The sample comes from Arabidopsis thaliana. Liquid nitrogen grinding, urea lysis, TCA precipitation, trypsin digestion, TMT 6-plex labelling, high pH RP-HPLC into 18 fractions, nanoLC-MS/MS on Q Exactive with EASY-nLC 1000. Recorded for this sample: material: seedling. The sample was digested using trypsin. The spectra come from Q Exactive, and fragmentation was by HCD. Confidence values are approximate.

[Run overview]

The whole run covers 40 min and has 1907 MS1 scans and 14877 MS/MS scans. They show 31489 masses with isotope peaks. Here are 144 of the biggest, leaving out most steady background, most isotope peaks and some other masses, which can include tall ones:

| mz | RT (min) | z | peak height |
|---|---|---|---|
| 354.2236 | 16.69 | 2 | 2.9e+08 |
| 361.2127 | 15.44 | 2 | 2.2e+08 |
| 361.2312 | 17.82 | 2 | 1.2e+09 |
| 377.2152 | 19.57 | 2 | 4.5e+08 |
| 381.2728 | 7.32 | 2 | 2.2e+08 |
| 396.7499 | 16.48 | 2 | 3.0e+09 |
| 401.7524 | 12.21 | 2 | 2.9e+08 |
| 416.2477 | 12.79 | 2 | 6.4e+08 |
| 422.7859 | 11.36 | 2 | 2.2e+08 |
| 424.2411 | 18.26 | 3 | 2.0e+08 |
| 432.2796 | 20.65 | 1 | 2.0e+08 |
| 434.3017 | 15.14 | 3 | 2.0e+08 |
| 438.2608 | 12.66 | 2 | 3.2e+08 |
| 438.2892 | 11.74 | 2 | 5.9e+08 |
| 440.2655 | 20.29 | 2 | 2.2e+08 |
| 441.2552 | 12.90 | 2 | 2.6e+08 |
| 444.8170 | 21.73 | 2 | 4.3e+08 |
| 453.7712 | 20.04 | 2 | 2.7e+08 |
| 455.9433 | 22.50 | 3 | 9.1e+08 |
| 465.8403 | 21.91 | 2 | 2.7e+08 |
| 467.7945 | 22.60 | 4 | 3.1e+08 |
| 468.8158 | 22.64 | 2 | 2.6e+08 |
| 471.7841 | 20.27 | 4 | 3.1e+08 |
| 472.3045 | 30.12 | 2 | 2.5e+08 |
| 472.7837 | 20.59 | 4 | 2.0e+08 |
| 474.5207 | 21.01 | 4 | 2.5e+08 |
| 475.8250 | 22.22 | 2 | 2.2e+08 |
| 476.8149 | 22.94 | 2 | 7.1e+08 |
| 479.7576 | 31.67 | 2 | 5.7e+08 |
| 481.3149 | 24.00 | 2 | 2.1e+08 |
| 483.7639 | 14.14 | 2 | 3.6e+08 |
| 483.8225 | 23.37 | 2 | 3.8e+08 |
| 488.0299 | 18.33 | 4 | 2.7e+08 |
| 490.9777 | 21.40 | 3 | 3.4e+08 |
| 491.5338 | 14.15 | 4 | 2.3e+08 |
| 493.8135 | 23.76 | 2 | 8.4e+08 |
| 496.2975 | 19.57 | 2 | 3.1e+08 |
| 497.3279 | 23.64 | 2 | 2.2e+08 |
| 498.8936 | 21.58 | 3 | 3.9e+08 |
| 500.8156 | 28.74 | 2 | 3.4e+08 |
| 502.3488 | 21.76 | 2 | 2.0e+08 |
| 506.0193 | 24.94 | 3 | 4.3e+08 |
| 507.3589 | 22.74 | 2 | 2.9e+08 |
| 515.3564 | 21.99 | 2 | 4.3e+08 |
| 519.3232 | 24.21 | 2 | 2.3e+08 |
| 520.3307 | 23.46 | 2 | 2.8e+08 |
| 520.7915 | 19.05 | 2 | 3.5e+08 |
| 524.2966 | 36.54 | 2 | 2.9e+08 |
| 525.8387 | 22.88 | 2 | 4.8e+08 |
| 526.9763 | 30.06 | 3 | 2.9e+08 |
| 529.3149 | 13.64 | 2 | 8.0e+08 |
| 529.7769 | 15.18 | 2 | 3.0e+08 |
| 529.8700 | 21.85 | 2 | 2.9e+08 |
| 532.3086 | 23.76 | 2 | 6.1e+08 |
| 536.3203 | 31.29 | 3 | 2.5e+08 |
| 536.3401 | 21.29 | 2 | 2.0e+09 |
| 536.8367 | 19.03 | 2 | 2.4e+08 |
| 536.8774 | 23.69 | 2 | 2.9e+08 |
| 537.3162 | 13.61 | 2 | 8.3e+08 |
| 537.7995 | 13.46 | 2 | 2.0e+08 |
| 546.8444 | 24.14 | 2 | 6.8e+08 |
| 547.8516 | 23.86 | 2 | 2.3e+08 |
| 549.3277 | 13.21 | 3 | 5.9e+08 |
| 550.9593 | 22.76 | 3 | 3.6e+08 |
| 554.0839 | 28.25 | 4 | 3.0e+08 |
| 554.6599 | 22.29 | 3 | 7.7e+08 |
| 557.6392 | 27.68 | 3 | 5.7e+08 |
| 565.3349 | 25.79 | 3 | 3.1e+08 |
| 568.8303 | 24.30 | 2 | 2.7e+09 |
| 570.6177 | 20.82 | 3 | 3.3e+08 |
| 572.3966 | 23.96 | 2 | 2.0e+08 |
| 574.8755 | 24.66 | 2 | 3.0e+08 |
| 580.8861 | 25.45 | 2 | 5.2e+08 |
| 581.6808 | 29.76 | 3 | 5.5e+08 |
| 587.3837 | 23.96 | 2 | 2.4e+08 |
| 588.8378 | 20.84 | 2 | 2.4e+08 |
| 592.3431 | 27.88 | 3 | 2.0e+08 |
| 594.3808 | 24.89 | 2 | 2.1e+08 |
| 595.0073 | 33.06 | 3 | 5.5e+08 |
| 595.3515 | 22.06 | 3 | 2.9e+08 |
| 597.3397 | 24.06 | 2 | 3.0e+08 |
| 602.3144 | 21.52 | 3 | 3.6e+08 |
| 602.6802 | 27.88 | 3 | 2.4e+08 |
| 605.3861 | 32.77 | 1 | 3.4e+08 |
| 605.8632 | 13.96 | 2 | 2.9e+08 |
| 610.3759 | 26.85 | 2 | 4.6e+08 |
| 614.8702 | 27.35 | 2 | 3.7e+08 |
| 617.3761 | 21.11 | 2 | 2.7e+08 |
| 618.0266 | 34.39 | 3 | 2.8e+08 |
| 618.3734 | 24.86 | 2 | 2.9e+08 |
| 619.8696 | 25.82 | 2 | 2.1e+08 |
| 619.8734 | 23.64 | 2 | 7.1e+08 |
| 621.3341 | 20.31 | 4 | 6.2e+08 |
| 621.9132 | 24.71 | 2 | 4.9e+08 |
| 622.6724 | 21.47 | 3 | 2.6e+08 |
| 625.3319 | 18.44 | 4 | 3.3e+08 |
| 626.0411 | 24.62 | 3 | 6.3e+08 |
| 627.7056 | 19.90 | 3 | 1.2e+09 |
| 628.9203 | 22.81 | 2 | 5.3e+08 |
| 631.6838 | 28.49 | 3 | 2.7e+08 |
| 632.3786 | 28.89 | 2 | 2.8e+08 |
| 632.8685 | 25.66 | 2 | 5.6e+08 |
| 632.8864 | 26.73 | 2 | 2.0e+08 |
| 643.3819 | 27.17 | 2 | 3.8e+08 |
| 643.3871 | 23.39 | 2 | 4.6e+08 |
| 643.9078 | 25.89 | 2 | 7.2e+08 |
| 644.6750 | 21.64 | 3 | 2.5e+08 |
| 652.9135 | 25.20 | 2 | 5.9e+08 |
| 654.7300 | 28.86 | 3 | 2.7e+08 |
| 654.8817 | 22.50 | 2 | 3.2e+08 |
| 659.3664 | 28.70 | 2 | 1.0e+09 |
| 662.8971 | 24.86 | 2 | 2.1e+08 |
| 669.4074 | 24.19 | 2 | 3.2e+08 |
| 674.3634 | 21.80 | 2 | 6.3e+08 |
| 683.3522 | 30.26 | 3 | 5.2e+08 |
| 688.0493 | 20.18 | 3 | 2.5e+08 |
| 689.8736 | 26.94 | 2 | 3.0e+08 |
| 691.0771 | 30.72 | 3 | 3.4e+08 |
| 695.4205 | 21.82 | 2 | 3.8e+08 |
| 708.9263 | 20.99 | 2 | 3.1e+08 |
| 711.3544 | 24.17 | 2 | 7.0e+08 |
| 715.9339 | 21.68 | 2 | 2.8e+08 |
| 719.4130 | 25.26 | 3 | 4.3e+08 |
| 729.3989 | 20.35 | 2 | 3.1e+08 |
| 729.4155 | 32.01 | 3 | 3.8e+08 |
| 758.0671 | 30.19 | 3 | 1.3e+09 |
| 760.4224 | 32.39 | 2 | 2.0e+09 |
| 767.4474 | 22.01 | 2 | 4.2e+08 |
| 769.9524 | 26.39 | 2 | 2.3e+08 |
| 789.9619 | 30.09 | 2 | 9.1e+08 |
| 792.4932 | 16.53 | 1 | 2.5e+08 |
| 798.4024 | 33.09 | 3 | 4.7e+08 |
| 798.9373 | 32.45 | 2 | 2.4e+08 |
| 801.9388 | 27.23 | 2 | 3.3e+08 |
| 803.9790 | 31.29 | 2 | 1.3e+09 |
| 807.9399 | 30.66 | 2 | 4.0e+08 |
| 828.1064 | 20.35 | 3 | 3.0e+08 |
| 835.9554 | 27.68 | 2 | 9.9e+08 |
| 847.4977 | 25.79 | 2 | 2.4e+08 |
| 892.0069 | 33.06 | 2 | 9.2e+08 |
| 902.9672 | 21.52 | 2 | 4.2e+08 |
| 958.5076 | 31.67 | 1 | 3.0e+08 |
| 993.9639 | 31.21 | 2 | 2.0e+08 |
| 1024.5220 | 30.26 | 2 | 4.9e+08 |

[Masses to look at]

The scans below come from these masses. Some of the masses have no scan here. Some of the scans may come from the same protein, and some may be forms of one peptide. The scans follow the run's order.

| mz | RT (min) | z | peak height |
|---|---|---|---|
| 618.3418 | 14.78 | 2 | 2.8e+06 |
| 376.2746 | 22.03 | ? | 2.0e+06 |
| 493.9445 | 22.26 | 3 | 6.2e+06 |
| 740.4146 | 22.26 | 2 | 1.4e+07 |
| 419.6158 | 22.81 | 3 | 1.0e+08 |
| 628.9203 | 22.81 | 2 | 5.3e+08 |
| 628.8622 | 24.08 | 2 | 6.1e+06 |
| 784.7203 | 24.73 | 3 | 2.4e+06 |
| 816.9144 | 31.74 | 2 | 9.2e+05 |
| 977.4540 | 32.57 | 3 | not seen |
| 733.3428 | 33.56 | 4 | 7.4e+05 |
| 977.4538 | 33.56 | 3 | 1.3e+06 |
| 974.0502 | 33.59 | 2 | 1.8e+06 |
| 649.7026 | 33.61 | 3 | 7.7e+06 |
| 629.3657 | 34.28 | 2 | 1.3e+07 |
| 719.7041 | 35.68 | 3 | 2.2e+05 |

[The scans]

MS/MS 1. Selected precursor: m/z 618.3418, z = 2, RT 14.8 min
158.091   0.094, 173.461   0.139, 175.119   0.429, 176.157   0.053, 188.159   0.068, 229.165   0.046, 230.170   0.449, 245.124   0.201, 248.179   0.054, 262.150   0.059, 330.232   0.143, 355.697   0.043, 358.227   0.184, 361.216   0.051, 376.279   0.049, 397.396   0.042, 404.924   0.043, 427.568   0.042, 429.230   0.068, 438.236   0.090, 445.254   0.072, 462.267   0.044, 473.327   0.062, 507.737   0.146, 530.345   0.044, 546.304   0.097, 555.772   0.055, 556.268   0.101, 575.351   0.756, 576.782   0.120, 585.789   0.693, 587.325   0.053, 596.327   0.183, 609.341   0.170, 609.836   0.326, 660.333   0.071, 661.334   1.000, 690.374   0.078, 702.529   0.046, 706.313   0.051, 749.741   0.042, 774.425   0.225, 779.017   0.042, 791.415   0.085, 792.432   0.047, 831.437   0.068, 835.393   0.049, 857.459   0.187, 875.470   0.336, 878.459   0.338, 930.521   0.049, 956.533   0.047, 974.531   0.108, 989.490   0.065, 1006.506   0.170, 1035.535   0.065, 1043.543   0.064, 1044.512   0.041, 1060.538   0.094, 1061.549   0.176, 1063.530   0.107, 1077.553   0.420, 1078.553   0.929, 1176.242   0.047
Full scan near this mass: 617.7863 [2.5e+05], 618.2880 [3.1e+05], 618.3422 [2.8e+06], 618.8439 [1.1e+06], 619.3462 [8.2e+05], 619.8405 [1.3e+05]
Possible identities:
#1 [TMT6plex]-QSTDITVSR: 99%
From: Pectate lyase (T26I12.20, Q9M3D5)
Ion assignments:
158.091   0.094 [y1-NH3], 173.461   0.139 [?], 175.119   0.429 [y1], 176.157   0.053 [?], 188.159   0.068 [?], 229.165   0.046 [?], 230.170   0.449 [intact tag], 245.124   0.201 [y2-NH3], 248.179   0.054 [?], 262.150   0.059 [y2], 330.232   0.143 [a1], 355.697   0.043 [?], 358.227   0.184 [b1], 361.216   0.051 [y3], 376.279   0.049 [?], 397.396   0.042 [?], 404.924   0.043 [?], 427.568   0.042 [?], 429.230   0.068 [int DITV], 438.236   0.090 [?], 445.254   0.072 [b2], 462.267   0.044 [y4], 473.327   0.062 [?], 507.737   0.146 [?], 530.345   0.044 [?], 546.304   0.097 [b3], 555.772   0.055 [?], 556.268   0.101 [?], 575.351   0.756 [y5], 576.782   0.120 [?], 585.789   0.693 [?], 587.325   0.053 [?], 596.327   0.183 [?], 609.341   0.170 [precursor-H2O++], 609.836   0.326 [precursor-NH3++], 660.333   0.071 [?], 661.334   1.000 [b4], 690.374   0.078 [y6], 702.529   0.046 [?], 706.313   0.051 [?], 749.741   0.042 [?], 774.425   0.225 [b5], 779.017   0.042 [?], 791.415   0.085 [y7], 792.432   0.047 [?], 831.437   0.068 [?], 835.393   0.049 [?], 857.459   0.187 [b6-H2O], 875.470   0.336 [b6], 878.459   0.338 [y8], 930.521   0.049 [?], 956.533   0.047 [b7-H2O], 974.531   0.108 [b7], 989.490   0.065 [?], 1006.506   0.170 [?], 1035.535   0.065 [?], 1043.543   0.064 [b8-H2O], 1044.512   0.041 [?], 1060.538   0.094 [?], 1061.549   0.176 [b8], 1063.530   0.107 [?], 1077.553   0.420 [?], 1078.553   0.929 [?], 1176.242   0.047 [?]

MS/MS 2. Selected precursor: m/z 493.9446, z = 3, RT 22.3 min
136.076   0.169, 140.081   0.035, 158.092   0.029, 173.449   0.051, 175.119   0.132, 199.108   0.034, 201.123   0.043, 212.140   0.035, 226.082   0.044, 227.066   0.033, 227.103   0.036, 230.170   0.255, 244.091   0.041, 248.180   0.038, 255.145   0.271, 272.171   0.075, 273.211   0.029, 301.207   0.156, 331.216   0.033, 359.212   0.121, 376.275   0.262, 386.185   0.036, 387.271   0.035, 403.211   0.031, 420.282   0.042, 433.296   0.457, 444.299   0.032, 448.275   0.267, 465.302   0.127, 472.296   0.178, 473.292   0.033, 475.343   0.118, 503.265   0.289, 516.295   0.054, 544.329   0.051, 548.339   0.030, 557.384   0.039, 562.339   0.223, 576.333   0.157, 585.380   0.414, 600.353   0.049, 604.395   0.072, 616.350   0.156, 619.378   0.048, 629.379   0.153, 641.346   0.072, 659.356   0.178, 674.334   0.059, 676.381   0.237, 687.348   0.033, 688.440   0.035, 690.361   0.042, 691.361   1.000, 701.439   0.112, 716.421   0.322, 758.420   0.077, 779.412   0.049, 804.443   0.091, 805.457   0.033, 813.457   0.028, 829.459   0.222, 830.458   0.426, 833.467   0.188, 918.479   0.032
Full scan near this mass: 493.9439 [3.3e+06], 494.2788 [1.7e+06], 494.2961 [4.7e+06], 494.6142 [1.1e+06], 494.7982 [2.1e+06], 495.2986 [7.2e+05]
Possible identities:
#1 [TMT6plex]-AFQDLNEGK[TMT6plex]: 99%
From: GroES-like zinc-binding alcohol dehydrogenase family protein (HER2, F4KAS6)
Ion assignments:
136.076   0.169 [?], 140.081   0.035 [?], 158.092   0.029 [?], 173.449   0.051 [?], 175.119   0.132 [?], 199.108   0.034 [?], 201.123   0.043 [?], 212.140   0.035 [?], 226.082   0.044 [?], 227.066   0.033 [?], 227.103   0.036 [?], 230.170   0.255 [intact tag], 244.091   0.041 [?], 248.180   0.038 [?], 255.145   0.271 [?], 272.171   0.075 [?], 273.211   0.029 [a1], 301.207   0.156 [b1], 331.216   0.033 [?], 359.212   0.121 [?], 376.275   0.262 [y1], 386.185   0.036 [?], 387.271   0.035 [?], 403.211   0.031 [?], 420.282   0.042 [a2], 433.296   0.457 [y2], 444.299   0.032 [?], 448.275   0.267 [b2], 465.302   0.127 [?], 472.296   0.178 [?], 473.292   0.033 [?], 475.343   0.118 [?], 503.265   0.289 [?], 516.295   0.054 [?], 544.329   0.051 [y3-H2O], 548.339   0.030 [a3], 557.384   0.039 [?], 562.339   0.223 [y3], 576.333   0.157 [b3], 585.380   0.414 [?], 600.353   0.049 [?], 604.395   0.072 [?], 616.350   0.156 [?], 619.378   0.048 [?], 629.379   0.153 [?], 641.346   0.072 [?], 659.356   0.178 [y4-NH3], 674.334   0.059 [b4-NH3], 676.381   0.237 [y4], 687.348   0.033 [?], 688.440   0.035 [?], 690.361   0.042 [?], 691.361   1.000 [b4], 701.439   0.112 [?], 716.421   0.322 [?], 758.420   0.077 [?], 779.412   0.049 [?], 804.443   0.091 [b5], 805.457   0.033 [?], 813.457   0.028 [?], 829.459   0.222 [?], 830.458   0.426 [?], 833.467   0.188 [?], 918.479   0.032 [b6]

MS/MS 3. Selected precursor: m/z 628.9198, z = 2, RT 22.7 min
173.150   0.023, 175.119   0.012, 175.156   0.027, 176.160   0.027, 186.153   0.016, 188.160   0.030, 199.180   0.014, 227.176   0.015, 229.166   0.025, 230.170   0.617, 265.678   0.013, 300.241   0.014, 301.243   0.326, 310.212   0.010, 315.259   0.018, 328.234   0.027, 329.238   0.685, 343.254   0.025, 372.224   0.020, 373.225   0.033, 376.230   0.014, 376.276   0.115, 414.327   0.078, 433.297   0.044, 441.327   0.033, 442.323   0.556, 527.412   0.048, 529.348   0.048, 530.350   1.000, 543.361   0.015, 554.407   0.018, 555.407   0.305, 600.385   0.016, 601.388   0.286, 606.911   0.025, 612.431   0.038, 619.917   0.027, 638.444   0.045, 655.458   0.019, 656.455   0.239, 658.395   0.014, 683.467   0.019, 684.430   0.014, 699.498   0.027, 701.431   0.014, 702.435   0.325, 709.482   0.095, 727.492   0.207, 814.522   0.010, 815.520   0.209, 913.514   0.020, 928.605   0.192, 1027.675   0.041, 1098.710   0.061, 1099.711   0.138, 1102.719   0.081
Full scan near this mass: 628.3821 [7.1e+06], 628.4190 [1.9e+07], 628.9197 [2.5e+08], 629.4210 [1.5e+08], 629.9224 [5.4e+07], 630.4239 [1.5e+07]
Possible identities:
#1 [TMT6plex]-VIITAPGK[TMT6plex]: 50%
#2 [TMT6plex]-VLITAPGK[TMT6plex]: 50%
Leucine and isoleucine cannot be told apart here.
From: Glyceraldehyde-3-phosphate dehydrogenase GAPA1, chloroplastic (GAPA1, P25856) (or a close relative)
Ion assignments for the leading candidate:
173.150   0.023 [?], 175.119   0.012 [?], 175.156   0.027 [?], 176.160   0.027 [?], 186.153   0.016 [?], 188.160   0.030 [?], 199.180   0.014 [int II-CO], 227.176   0.015 [int II], 229.166   0.025 [?], 230.170   0.617 [intact tag], 265.678   0.013 [?], 300.241   0.014 [?], 301.243   0.326 [a1], 310.212   0.010 [?], 315.259   0.018 [?], 328.234   0.027 [?], 329.238   0.685 [b1], 343.254   0.025 [?], 372.224   0.020 [?], 373.225   0.033 [?], 376.230   0.014 [?], 376.276   0.115 [y1], 414.327   0.078 [a2], 433.297   0.044 [y2], 441.327   0.033 [?], 442.323   0.556 [b2], 527.412   0.048 [a3], 529.348   0.048 [?], 530.350   1.000 [y3], 543.361   0.015 [?], 554.407   0.018 [?], 555.407   0.305 [b3], 600.385   0.016 [?], 601.388   0.286 [y4], 606.911   0.025 [?], 612.431   0.038 [?], 619.917   0.027 [precursor-H2O++], 638.444   0.045 [b4-H2O], 655.458   0.019 [?], 656.455   0.239 [b4], 658.395   0.014 [?], 683.467   0.019 [?], 684.430   0.014 [y5-H2O], 699.498   0.027 [a5], 701.431   0.014 [?], 702.435   0.325 [y5], 709.482   0.095 [b5-H2O], 727.492   0.207 [b5], 814.522   0.010 [?], 815.520   0.209 [y6], 913.514   0.020 [?], 928.605   0.192 [y7], 1027.675   0.041 [?], 1098.710   0.061 [?], 1099.711   0.138 [?], 1102.719   0.081 [?]

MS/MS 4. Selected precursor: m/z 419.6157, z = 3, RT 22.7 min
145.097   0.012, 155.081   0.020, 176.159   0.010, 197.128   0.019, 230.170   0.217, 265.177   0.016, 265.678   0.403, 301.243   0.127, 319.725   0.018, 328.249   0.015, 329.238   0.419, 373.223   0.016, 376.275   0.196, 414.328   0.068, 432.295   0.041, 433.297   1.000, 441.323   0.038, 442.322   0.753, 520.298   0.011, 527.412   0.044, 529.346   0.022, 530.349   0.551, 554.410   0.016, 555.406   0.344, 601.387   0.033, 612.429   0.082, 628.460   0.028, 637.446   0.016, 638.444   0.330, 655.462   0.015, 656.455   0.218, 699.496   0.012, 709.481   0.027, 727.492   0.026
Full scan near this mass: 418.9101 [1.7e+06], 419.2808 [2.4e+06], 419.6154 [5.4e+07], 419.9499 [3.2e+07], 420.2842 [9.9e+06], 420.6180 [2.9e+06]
Possible identities:
#1 [TMT6plex]-VIITAPGK[TMT6plex]: 50%
#2 [TMT6plex]-VLITAPGK[TMT6plex]: 50%
Leucine and isoleucine cannot be told apart here.
From: Glyceraldehyde-3-phosphate dehydrogenase GAPA1, chloroplastic (GAPA1, P25856) (or a close relative)
Ion assignments for the leading candidate:
145.097   0.012 [?], 155.081   0.020 [int PG], 176.159   0.010 [?], 197.128   0.019 [?], 230.170   0.217 [intact tag], 265.177   0.016 [?], 265.678   0.403 [y3++], 301.243   0.127 [a1], 319.725   0.018 [?], 328.249   0.015 [?], 329.238   0.419 [b1], 373.223   0.016 [?], 376.275   0.196 [y1], 414.328   0.068 [a2], 432.295   0.041 [?], 433.297   1.000 [y2], 441.323   0.038 [?], 442.322   0.753 [b2], 520.298   0.011 [?], 527.412   0.044 [a3], 529.346   0.022 [?], 530.349   0.551 [y3], 554.410   0.016 [?], 555.406   0.344 [b3], 601.387   0.033 [y4], 612.429   0.082 [?], 628.460   0.028 [a4], 637.446   0.016 [?], 638.444   0.330 [b4-H2O], 655.462   0.015 [?], 656.455   0.218 [b4], 699.496   0.012 [a5], 709.481   0.027 [b5-H2O], 727.492   0.026 [b5]

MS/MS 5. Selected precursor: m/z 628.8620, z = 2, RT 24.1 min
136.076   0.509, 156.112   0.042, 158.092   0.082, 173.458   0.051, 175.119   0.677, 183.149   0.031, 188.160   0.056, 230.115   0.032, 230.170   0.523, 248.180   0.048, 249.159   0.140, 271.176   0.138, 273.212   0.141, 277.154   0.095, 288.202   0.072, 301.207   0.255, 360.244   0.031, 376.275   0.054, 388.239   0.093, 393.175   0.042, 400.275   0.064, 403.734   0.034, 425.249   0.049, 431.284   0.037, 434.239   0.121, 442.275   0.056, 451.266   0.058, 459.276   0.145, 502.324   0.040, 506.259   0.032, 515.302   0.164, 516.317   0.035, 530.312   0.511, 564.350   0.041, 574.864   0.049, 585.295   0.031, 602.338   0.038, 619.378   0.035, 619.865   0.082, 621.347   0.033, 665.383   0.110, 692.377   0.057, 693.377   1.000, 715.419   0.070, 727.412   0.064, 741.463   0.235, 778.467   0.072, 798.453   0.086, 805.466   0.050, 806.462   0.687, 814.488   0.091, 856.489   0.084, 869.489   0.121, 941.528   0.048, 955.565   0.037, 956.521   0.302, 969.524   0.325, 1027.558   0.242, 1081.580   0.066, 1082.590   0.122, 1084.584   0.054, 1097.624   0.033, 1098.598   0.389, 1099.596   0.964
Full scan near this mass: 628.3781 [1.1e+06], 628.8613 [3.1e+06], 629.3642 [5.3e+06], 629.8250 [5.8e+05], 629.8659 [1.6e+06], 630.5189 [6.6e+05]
Possible identities:
#1 [TMT6plex]-ASAAYIYIR: 99%
From: NADH dehydrogenase [ubiquinone] flavoprotein 1, mitochondrial (At5g08530, Q9FNN5)
Ion assignments:
136.076   0.509 [immonium Y], 156.112   0.042 [?], 158.092   0.082 [y1-NH3], 173.458   0.051 [?], 175.119   0.677 [y1], 183.149   0.031 [?], 188.160   0.056 [?], 230.115   0.032 [int SAA], 230.170   0.523 [intact tag], 248.180   0.048 [?], 249.159   0.140 [int YI-CO], 271.176   0.138 [y2-NH3], 273.212   0.141 [a1], 277.154   0.095 [int YI], 288.202   0.072 [y2], 301.207   0.255 [b1], 360.244   0.031 [a2], 376.275   0.054 [?], 388.239   0.093 [b2], 393.175   0.042 [int SAAY], 400.275   0.064 [?], 403.734   0.034 [?], 425.249   0.049 [?], 431.284   0.037 [a3], 434.239   0.121 [y3-NH3], 442.275   0.056 [?], 451.266   0.058 [y3], 459.276   0.145 [b3], 502.324   0.040 [?], 506.259   0.032 [?], 515.302   0.164 [?], 516.317   0.035 [?], 530.312   0.511 [b4], 564.350   0.041 [y4], 574.864   0.049 [?], 585.295   0.031 [?], 602.338   0.038 [?], 619.378   0.035 [?], 619.865   0.082 [?], 621.347   0.033 [?], 665.383   0.110 [a5], 692.377   0.057 [?], 693.377   1.000 [b5], 715.419   0.070 [?], 727.412   0.064 [y5], 741.463   0.235 [?], 778.467   0.072 [a6], 798.453   0.086 [y6], 805.466   0.050 [?], 806.462   0.687 [b6], 814.488   0.091 [?], 856.489   0.084 [?], 869.489   0.121 [y7], 941.528   0.048 [a7], 955.565   0.037 [?], 956.521   0.302 [y8], 969.524   0.325 [b7], 1027.558   0.242 [?], 1081.580   0.066 [?], 1082.590   0.122 [?], 1084.584   0.054 [?], 1097.624   0.033 [?], 1098.598   0.389 [?], 1099.596   0.964 [?]

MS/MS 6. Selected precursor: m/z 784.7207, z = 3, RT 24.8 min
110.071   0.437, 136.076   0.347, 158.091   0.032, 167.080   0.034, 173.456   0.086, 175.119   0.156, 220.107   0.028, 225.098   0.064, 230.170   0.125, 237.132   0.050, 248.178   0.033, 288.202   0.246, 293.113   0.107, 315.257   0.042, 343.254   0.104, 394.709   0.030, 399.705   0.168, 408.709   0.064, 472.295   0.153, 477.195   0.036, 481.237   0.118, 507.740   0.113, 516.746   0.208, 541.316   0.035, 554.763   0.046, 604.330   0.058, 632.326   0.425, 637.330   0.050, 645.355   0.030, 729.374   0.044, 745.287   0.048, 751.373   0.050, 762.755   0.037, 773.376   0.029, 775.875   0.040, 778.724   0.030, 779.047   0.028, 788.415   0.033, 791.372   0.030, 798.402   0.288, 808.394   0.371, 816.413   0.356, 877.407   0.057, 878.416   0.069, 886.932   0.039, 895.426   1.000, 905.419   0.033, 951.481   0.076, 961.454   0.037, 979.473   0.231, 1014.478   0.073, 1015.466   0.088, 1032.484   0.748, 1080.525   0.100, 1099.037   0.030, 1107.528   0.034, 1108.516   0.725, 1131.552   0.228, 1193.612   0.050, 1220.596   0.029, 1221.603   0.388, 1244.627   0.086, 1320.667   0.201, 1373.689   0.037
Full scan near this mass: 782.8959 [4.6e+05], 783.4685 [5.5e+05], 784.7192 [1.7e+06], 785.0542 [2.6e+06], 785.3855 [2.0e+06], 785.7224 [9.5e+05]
Possible identities:
#1 [TMT6plex]-IEC[Carbamidomethyl]PSYELVHSGNGYEIR: 99%
From: hypothetical protein (AXX17_At1g17890, A0A178W6J0)
Ion assignments:
110.071   0.437 [immonium H], 136.076   0.347 [immonium Y], 158.091   0.032 [y1-NH3], 167.080   0.034 [?], 173.456   0.086 [?], 175.119   0.156 [y1], 220.107   0.028 [?], 225.098   0.064 [int HS], 230.170   0.125 [intact tag], 237.132   0.050 [int VH], 248.178   0.033 [?], 288.202   0.246 [y2], 293.113   0.107 [int YE], 315.257   0.042 [a1], 343.254   0.104 [b1], 394.709   0.030 [?], 399.705   0.168 [?], 408.709   0.064 [?], 472.295   0.153 [b2], 477.195   0.036 [int PSYE], 481.237   0.118 [?], 507.740   0.113 [y9-H2O++], 516.746   0.208 [y9++], 541.316   0.035 [?], 554.763   0.046 [?], 604.330   0.058 [a3], 632.326   0.425 [b3], 637.330   0.050 [y5], 645.355   0.030 [?], 729.374   0.044 [b4], 745.287   0.048 [?], 751.373   0.050 [y6], 762.755   0.037 [?], 773.376   0.029 [?], 775.875   0.040 [?], 778.724   0.030 [precursor-H2O+++], 779.047   0.028 [precursor-NH3+++], 788.415   0.033 [a5], 791.372   0.030 [y7-NH3], 798.402   0.288 [b5-H2O], 808.394   0.371 [y7], 816.413   0.356 [b5], 877.407   0.057 [y8-H2O], 878.416   0.069 [?], 886.932   0.039 [b14++], 895.426   1.000 [y8], 905.419   0.033 [?], 951.481   0.076 [a6], 961.454   0.037 [?], 979.473   0.231 [b6], 1014.478   0.073 [y9-H2O], 1015.466   0.088 [y9-NH3], 1032.484   0.748 [y9], 1080.525   0.100 [b17-H2O++], 1099.037   0.030 [?], 1107.528   0.034 [?], 1108.516   0.725 [b7], 1131.552   0.228 [y10], 1193.612   0.050 [a8], 1220.596   0.029 [?], 1221.603   0.388 [b8], 1244.627   0.086 [y11], 1320.667   0.201 [b9], 1373.689   0.037 [y12]

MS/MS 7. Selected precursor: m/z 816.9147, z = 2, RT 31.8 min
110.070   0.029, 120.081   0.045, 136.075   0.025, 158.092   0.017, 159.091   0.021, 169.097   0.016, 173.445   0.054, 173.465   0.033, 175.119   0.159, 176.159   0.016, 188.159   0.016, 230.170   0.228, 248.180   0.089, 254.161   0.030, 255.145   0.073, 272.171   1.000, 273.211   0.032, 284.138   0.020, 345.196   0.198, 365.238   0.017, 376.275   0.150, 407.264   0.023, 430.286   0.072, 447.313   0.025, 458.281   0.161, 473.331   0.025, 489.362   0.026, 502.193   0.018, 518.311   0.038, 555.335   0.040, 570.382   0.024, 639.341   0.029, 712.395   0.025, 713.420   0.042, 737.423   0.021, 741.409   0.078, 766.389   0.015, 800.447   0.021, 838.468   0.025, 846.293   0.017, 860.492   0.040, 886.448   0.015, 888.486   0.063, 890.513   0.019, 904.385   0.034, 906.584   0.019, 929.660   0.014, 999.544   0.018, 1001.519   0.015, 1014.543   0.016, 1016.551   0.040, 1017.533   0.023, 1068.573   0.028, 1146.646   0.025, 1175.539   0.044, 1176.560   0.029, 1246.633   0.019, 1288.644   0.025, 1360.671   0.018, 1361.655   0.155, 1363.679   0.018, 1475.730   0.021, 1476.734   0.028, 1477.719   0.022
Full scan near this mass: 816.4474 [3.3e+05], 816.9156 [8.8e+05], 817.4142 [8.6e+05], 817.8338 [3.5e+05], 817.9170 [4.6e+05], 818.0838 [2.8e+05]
Possible identities:
#1 [TMT6plex]-DLPWFQTEDPR: 99%
From: UDP-glycosyltransferase 76B1 (UGT76B1, Q9C768)
Ion assignments:
110.070   0.029 [?], 120.081   0.045 [immonium F], 136.075   0.025 [?], 158.092   0.017 [y1-NH3], 159.091   0.021 [immonium W], 169.097   0.016 [?], 173.445   0.054 [?], 173.465   0.033 [?], 175.119   0.159 [y1], 176.159   0.016 [?], 188.159   0.016 [?], 230.170   0.228 [intact tag], 248.180   0.089 [?], 254.161   0.030 [y2-H2O], 255.145   0.073 [y2-NH3], 272.171   1.000 [y2], 273.211   0.032 [?], 284.138   0.020 [int PW], 345.196   0.198 [b1], 365.238   0.017 [?], 376.275   0.150 [?], 407.264   0.023 [?], 430.286   0.072 [a2], 447.313   0.025 [?], 458.281   0.161 [b2], 473.331   0.025 [?], 489.362   0.026 [?], 502.193   0.018 [?], 518.311   0.038 [?], 555.335   0.040 [b3], 570.382   0.024 [?], 639.341   0.029 [?], 712.395   0.025 [?], 713.420   0.042 [a4], 737.423   0.021 [?], 741.409   0.078 [b4], 766.389   0.015 [?], 800.447   0.021 [?], 838.468   0.025 [?], 846.293   0.017 [?], 860.492   0.040 [?], 886.448   0.015 [?], 888.486   0.063 [b5], 890.513   0.019 [?], 904.385   0.034 [?], 906.584   0.019 [?], 929.660   0.014 [?], 999.544   0.018 [?], 1001.519   0.015 [?], 1014.543   0.016 [?], 1016.551   0.040 [b6], 1017.533   0.023 [?], 1068.573   0.028 [?], 1146.646   0.025 [?], 1175.539   0.044 [y9], 1176.560   0.029 [?], 1246.633   0.019 [b8], 1288.644   0.025 [y10], 1360.671   0.018 [?], 1361.655   0.155 [b9], 1363.679   0.018 [?], 1475.730   0.021 [?], 1476.734   0.028 [?], 1477.719   0.022 [?]

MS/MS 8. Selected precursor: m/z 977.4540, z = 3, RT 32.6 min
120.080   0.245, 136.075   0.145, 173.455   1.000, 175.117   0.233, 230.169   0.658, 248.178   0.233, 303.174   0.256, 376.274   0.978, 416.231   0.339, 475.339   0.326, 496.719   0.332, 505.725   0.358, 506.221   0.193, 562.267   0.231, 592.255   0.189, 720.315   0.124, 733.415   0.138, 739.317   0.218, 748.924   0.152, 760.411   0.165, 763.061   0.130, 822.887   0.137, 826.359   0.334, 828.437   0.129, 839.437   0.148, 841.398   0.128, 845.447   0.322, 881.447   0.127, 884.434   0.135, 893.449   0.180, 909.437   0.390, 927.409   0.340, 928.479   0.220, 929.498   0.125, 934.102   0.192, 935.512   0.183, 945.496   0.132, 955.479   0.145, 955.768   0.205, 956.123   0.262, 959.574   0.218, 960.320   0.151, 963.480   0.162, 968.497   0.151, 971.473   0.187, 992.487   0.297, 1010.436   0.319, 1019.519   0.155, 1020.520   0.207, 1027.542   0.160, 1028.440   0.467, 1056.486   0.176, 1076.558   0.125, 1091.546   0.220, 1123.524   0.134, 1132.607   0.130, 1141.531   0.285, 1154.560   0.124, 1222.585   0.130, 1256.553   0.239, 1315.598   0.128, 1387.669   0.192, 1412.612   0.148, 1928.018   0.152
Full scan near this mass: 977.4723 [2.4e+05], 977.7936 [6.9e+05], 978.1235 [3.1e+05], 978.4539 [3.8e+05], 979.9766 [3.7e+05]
Possible identities:
#1 [TMT6plex]-C[Carbamidomethyl]SDFSTTIDSSLTMVM[Oxidation]GDDM[Oxidation]VK[TMT6plex]: 90%
From: Glyceraldehyde-3-phosphate dehydrogenase GAPA1, chloroplastic (GAPA1, P25856)
Ion assignments:
120.080   0.245 [immonium F], 136.075   0.145 [?], 173.455   1.000 [?], 175.117   0.233 [?], 230.169   0.658 [intact tag], 248.178   0.233 [?], 303.174   0.256 [y3-NH3++], 376.274   0.978 [y1], 416.231   0.339 [?], 475.339   0.326 [y2], 496.719   0.332 [?], 505.725   0.358 [?], 506.221   0.193 [?], 562.267   0.231 [?], 592.255   0.189 [b3], 720.315   0.124 [?], 733.415   0.138 [?], 739.317   0.218 [b4], 748.924   0.152 [?], 760.411   0.165 [?], 763.061   0.130 [?], 822.887   0.137 [?], 826.359   0.334 [b5], 828.437   0.129 [?], 839.437   0.148 [?], 841.398   0.128 [?], 845.447   0.322 [y6-CH4SO], 881.447   0.127 [?], 884.434   0.135 [?], 893.449   0.180 [?], 909.437   0.390 [y6], 927.409   0.340 [b6], 928.479   0.220 [?], 929.498   0.125 [?], 934.102   0.192 [?], 935.512   0.183 [?], 945.496   0.132 [?], 955.479   0.145 [?], 955.768   0.205 [?], 956.123   0.262 [?], 959.574   0.218 [?], 960.320   0.151 [?], 963.480   0.162 [?], 968.497   0.151 [?], 971.473   0.187 [?], 992.487   0.297 [y7-CH4SO], 1010.436   0.319 [b7-H2O], 1019.519   0.155 [?], 1020.520   0.207 [?], 1027.542   0.160 [?], 1028.440   0.467 [b7], 1056.486   0.176 [y7], 1076.558   0.125 [?], 1091.546   0.220 [y8-CH4SO], 1123.524   0.134 [b8-H2O], 1132.607   0.130 [?], 1141.531   0.285 [b8], 1154.560   0.124 [?], 1222.585   0.130 [y9-CH4SO], 1256.553   0.239 [b9], 1315.598   0.128 [?], 1387.669   0.192 [y10], 1412.612   0.148 [b11-H2O], 1928.018   0.152 [?]

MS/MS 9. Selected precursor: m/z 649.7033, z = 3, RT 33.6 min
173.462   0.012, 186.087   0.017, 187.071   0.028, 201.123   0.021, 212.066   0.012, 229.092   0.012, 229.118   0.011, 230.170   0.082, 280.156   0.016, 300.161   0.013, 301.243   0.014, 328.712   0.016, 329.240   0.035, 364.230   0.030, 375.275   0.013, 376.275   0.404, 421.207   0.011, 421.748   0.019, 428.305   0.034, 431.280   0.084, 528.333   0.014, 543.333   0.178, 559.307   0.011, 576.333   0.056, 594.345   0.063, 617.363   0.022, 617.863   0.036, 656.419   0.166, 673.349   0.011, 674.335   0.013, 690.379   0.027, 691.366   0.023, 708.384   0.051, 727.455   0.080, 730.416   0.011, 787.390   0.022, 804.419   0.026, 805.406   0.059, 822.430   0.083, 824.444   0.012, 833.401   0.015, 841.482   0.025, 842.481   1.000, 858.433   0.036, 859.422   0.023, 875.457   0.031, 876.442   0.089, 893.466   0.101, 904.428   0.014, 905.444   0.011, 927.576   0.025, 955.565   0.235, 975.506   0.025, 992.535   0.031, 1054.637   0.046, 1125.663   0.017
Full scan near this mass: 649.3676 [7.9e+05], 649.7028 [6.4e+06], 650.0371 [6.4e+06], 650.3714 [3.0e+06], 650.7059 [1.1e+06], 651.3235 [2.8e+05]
Possible identities:
#1 [TMT6plex]-VVDLADIVANNW[Dioxidation]K[TMT6plex]: 90%
From: Glyceraldehyde-3-phosphate dehydrogenase GAPA1, chloroplastic (GAPA1, P25856) (or a close relative)
Ion assignments:
173.462   0.012 [?], 186.087   0.017 [int AN], 187.071   0.028 [int AD], 201.123   0.021 [int DL-CO], 212.066   0.012 [?], 229.092   0.012 [int NN], 229.118   0.011 [int DL], 230.170   0.082 [intact tag], 280.156   0.016 [?], 300.161   0.013 [?], 301.243   0.014 [a1], 328.712   0.016 [?], 329.240   0.035 [b1], 364.230   0.030 [?], 375.275   0.013 [?], 376.275   0.404 [y1], 421.207   0.011 [?], 421.748   0.019 [?], 428.305   0.034 [b2], 431.280   0.084 [?], 528.333   0.014 [?], 543.333   0.178 [b3], 559.307   0.011 [?], 576.333   0.056 [y2-H2O], 594.345   0.063 [y2], 617.363   0.022 [?], 617.863   0.036 [?], 656.419   0.166 [b4], 673.349   0.011 [?], 674.335   0.013 [?], 690.379   0.027 [y3-H2O], 691.366   0.023 [y3-NH3], 708.384   0.051 [y3], 727.455   0.080 [b5], 730.416   0.011 [?], 787.390   0.022 [?], 804.419   0.026 [y4-H2O], 805.406   0.059 [y4-NH3], 822.430   0.083 [y4], 824.444   0.012 [?], 833.401   0.015 [?], 841.482   0.025 [?], 842.481   1.000 [b6], 858.433   0.036 [?], 859.422   0.023 [?], 875.457   0.031 [?], 876.442   0.089 [y5-NH3], 893.466   0.101 [y5], 904.428   0.014 [?], 905.444   0.011 [?], 927.576   0.025 [a7], 955.565   0.235 [b7], 975.506   0.025 [y6-NH3], 992.535   0.031 [y6], 1054.637   0.046 [b8], 1125.663   0.017 [b9]

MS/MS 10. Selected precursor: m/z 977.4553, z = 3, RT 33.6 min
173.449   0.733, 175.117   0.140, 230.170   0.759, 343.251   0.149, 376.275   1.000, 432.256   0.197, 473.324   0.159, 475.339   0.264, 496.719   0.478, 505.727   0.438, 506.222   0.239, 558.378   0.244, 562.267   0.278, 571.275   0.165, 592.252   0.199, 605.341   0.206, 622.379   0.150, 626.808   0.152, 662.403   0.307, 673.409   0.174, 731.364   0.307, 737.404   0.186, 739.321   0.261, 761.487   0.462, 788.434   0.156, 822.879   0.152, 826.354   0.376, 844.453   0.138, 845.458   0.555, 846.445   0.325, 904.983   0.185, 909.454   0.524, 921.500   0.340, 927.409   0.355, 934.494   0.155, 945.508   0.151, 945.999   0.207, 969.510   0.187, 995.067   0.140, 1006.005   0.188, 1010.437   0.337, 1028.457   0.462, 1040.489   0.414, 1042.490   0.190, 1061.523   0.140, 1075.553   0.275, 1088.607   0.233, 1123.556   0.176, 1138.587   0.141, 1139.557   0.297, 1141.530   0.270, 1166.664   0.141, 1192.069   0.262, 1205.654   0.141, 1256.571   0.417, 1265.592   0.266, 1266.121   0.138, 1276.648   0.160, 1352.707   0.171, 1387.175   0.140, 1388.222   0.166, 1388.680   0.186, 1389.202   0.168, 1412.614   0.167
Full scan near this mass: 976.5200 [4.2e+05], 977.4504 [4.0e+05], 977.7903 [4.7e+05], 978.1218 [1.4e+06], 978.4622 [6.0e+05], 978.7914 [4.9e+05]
The same precursor as scan 8. A modification may sit on another residue here, which would move the fragments between the two sites. Recurring here: that scan's b5, b6, b7, b8, b9, y1, y2 and y6.
Possible identities:
#1 [TMT6plex]-C[Carbamidomethyl]SDFSTTIDSSLTM[Oxidation]VMGDDM[Oxidation]VK[TMT6plex]: 99%
From: Glyceraldehyde-3-phosphate dehydrogenase GAPA1, chloroplastic (GAPA1, P25856)
Ion assignments:
173.449   0.733 [?], 175.117   0.140 [?], 230.170   0.759 [intact tag], 343.251   0.149 [?], 376.275   1.000 [y1], 432.256   0.197 [?], 473.324   0.159 [?], 475.339   0.264 [y2], 496.719   0.478 [?], 505.727   0.438 [?], 506.222   0.239 [?], 558.378   0.244 [y3-CH4SO], 562.267   0.278 [?], 571.275   0.165 [?], 592.252   0.199 [b3], 605.341   0.206 [y3-NH3], 622.379   0.150 [y3], 626.808   0.152 [?], 662.403   0.307 [?], 673.409   0.174 [y4-CH4SO], 731.364   0.307 [?], 737.404   0.186 [y4], 739.321   0.261 [b4], 761.487   0.462 [?], 788.434   0.156 [y5-CH4SO], 822.879   0.152 [?], 826.354   0.376 [b5], 844.453   0.138 [?], 845.458   0.555 [y6-CH4SO], 846.445   0.325 [?], 904.983   0.185 [?], 909.454   0.524 [y6], 921.500   0.340 [?], 927.409   0.355 [b6], 934.494   0.155 [?], 945.508   0.151 [?], 945.999   0.207 [?], 969.510   0.187 [?], 995.067   0.140 [?], 1006.005   0.188 [?], 1010.437   0.337 [b7-H2O], 1028.457   0.462 [b7], 1040.489   0.414 [y7], 1042.490   0.190 [?], 1061.523   0.140 [?], 1075.553   0.275 [?], 1088.607   0.233 [?], 1123.556   0.176 [?], 1138.587   0.141 [?], 1139.557   0.297 [y8], 1141.530   0.270 [b8], 1166.664   0.141 [?], 1192.069   0.262 [?], 1205.654   0.141 [?], 1256.571   0.417 [b9], 1265.592   0.266 [?], 1266.121   0.138 [?], 1276.648   0.160 [?], 1352.707   0.171 [?], 1387.175   0.140 [?], 1388.222   0.166 [?], 1388.680   0.186 [?], 1389.202   0.168 [?], 1412.614   0.167 [b11-H2O]

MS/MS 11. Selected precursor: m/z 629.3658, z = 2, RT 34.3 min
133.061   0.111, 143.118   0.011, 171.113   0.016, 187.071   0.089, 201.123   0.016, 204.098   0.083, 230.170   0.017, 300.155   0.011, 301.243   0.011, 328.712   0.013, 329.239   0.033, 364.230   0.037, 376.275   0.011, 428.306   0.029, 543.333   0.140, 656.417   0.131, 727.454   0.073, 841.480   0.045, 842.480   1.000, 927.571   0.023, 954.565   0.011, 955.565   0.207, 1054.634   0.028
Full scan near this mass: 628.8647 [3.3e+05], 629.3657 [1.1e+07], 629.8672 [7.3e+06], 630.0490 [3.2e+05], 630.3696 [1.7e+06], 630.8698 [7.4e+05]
Against scan 9, this peptide measures about 689.37 Da lighter. Shared peaks include scan 9's b1, b2, b3, b4, b5, b6, b7 and b8. Moved by the same mass: scan 9's y4 to 133.061 (y1 here), y5 to 204.098 (y2 here).
Possible identities:
#1 [TMT6plex]-VVDLADIVAN: 99%
From: Glyceraldehyde-3-phosphate dehydrogenase GAPA1, chloroplastic (GAPA1, P25856) (or a close relative)
Ion assignments:
133.061   0.111 [y1], 143.118   0.011 [int VA-CO], 171.113   0.016 [int VA], 187.071   0.089 [y2-NH3], 201.123   0.016 [?], 204.098   0.083 [y2], 230.170   0.017 [intact tag], 300.155   0.011 [int DLA], 301.243   0.011 [a1], 328.712   0.013 [?], 329.239   0.033 [b1], 364.230   0.037 [?], 376.275   0.011 [?], 428.306   0.029 [b2], 543.333   0.140 [b3], 656.417   0.131 [b4], 727.454   0.073 [b5], 841.480   0.045 [?], 842.480   1.000 [b6], 927.571   0.023 [a7], 954.565   0.011 [?], 955.565   0.207 [b7], 1054.634   0.028 [b8]

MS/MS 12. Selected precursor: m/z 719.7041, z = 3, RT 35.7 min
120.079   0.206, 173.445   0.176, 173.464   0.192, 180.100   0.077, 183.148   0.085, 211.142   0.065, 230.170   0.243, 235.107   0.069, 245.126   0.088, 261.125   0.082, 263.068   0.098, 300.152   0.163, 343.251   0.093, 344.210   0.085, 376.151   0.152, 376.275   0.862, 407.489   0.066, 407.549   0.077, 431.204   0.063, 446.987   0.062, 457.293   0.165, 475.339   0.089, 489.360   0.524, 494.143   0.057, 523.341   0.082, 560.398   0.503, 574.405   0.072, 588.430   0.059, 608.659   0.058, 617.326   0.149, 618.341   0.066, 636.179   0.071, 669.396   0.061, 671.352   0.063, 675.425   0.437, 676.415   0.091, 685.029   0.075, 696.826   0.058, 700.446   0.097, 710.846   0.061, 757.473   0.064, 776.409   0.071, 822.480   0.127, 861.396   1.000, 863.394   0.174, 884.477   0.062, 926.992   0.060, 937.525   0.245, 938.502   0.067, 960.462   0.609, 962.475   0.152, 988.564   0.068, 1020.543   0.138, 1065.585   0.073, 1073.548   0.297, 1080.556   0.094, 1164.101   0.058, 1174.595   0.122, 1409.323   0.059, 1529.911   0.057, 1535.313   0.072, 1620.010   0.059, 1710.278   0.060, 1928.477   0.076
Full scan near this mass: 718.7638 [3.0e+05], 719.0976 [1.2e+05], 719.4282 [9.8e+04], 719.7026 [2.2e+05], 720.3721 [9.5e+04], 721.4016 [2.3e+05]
Possible identities:
#1 [TMT6plex]-NIC[Carbamidomethyl]EDVLM[Oxidation]DFDALK[TMT6plex]: 99%
From: NADH dehydrogenase [ubiquinone] flavoprotein 1, mitochondrial (At5g08530, Q9FNN5)
Ion assignments:
120.079   0.206 [immonium F], 173.445   0.176 [?], 173.464   0.192 [?], 180.100   0.077 [?], 183.148   0.085 [?], 211.142   0.065 [?], 230.170   0.243 [intact tag], 235.107   0.069 [?], 245.126   0.088 [?], 261.125   0.082 [int LM[Oxidation]], 263.068   0.098 [int M[Oxidation]D], 300.152   0.163 [int DAL], 343.251   0.093 [?], 344.210   0.085 [b1], 376.151   0.152 [int LM[Oxidation]D], 376.275   0.862 [y1], 407.489   0.066 [?], 407.549   0.077 [?], 431.204   0.063 [?], 446.987   0.062 [?], 457.293   0.165 [b2], 475.339   0.089 [?], 489.360   0.524 [y2], 494.143   0.057 [?], 523.341   0.082 [?], 560.398   0.503 [y3], 574.405   0.072 [?], 588.430   0.059 [?], 608.659   0.058 [?], 617.326   0.149 [b3], 618.341   0.066 [?], 636.179   0.071 [?], 669.396   0.061 [?], 671.352   0.063 [?], 675.425   0.437 [y4], 676.415   0.091 [?], 685.029   0.075 [?], 696.826   0.058 [?], 700.446   0.097 [?], 710.846   0.061 [?], 757.473   0.064 [?], 776.409   0.071 [?], 822.480   0.127 [y5], 861.396   1.000 [b5], 863.394   0.174 [?], 884.477   0.062 [?], 926.992   0.060 [?], 937.525   0.245 [y6], 938.502   0.067 [?], 960.462   0.609 [b6], 962.475   0.152 [?], 988.564   0.068 [?], 1020.543   0.138 [?], 1065.585   0.073 [?], 1073.548   0.297 [b7], 1080.556   0.094 [?], 1164.101   0.058 [?], 1174.595   0.122 [?], 1409.323   0.059 [?], 1529.911   0.057 [?], 1535.313   0.072 [?], 1620.010   0.059 [?], 1710.278   0.060 [?], 1928.477   0.076 [?]

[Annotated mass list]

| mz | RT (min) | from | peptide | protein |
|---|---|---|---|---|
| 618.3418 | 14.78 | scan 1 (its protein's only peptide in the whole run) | [TMT6plex]-QSTDITVSR | T26I12.20 (rests on one peptide) |
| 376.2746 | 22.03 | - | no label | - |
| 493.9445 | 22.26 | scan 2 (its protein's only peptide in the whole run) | [TMT6plex]-AFQDLNEGK[TMT6plex] | HER2 (rests on one peptide) |
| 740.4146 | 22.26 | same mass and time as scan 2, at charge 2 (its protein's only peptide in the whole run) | [TMT6plex]-AFQDLNEGK[TMT6plex] | HER2 (rests on one peptide) |
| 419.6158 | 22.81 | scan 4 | [TMT6plex]-VIITAPGK[TMT6plex] (I or L uncertain) | GAPA1 (or a close relative) |
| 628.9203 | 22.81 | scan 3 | [TMT6plex]-VIITAPGK[TMT6plex] (I or L uncertain) | GAPA1 (or a close relative) |
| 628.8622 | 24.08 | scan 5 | [TMT6plex]-ASAAYIYIR | At5g08530 |
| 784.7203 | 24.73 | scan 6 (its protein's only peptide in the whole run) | [TMT6plex]-IEC[Carbamidomethyl]PSYELVHSGNGYEIR | hypothetical protein (A0A178W6J0) (rests on one peptide) |
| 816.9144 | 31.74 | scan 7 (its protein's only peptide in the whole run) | [TMT6plex]-DLPWFQTEDPR | UGT76B1 (rests on one peptide) |
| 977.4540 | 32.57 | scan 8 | [TMT6plex]-C[Carbamidomethyl]SDFSTTIDSSLTMVM[Oxidation]GDDM[Oxidation]VK[TMT6plex] | GAPA1 |
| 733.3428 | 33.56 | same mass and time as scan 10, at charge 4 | [TMT6plex]-C[Carbamidomethyl]SDFSTTIDSSLTM[Oxidation]VMGDDM[Oxidation]VK[TMT6plex] | GAPA1 |
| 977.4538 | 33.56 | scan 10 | [TMT6plex]-C[Carbamidomethyl]SDFSTTIDSSLTM[Oxidation]VMGDDM[Oxidation]VK[TMT6plex] | GAPA1 |
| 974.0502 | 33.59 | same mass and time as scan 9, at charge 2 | [TMT6plex]-VVDLADIVANNW[Dioxidation]K[TMT6plex] | GAPA1 (or a close relative) |
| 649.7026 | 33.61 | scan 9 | [TMT6plex]-VVDLADIVANNW[Dioxidation]K[TMT6plex] | GAPA1 (or a close relative) |
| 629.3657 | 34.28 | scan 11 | [TMT6plex]-VVDLADIVAN | GAPA1 (or a close relative) |
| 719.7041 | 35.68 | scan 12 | [TMT6plex]-NIC[Carbamidomethyl]EDVLM[Oxidation]DFDALK[TMT6plex] | At5g08530 |

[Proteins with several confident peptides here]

- Scans 3, 4, 8, 9, 10 and 11: 4 peptides of Glyceraldehyde-3-phosphate dehydrogenase GAPA1, chloroplastic (GAPA1, P25856). These scans cover residues 179-186, 348-369 and 384-396 of its 396 residues. 3 of the peptides could also come from a close relative.
- Scans 5 and 12: 2 peptides of NADH dehydrogenase [ubiquinone] flavoprotein 1, mitochondrial (At5g08530, Q9FNN5). These scans cover residues 174-182 and 353-366 of its 486 residues.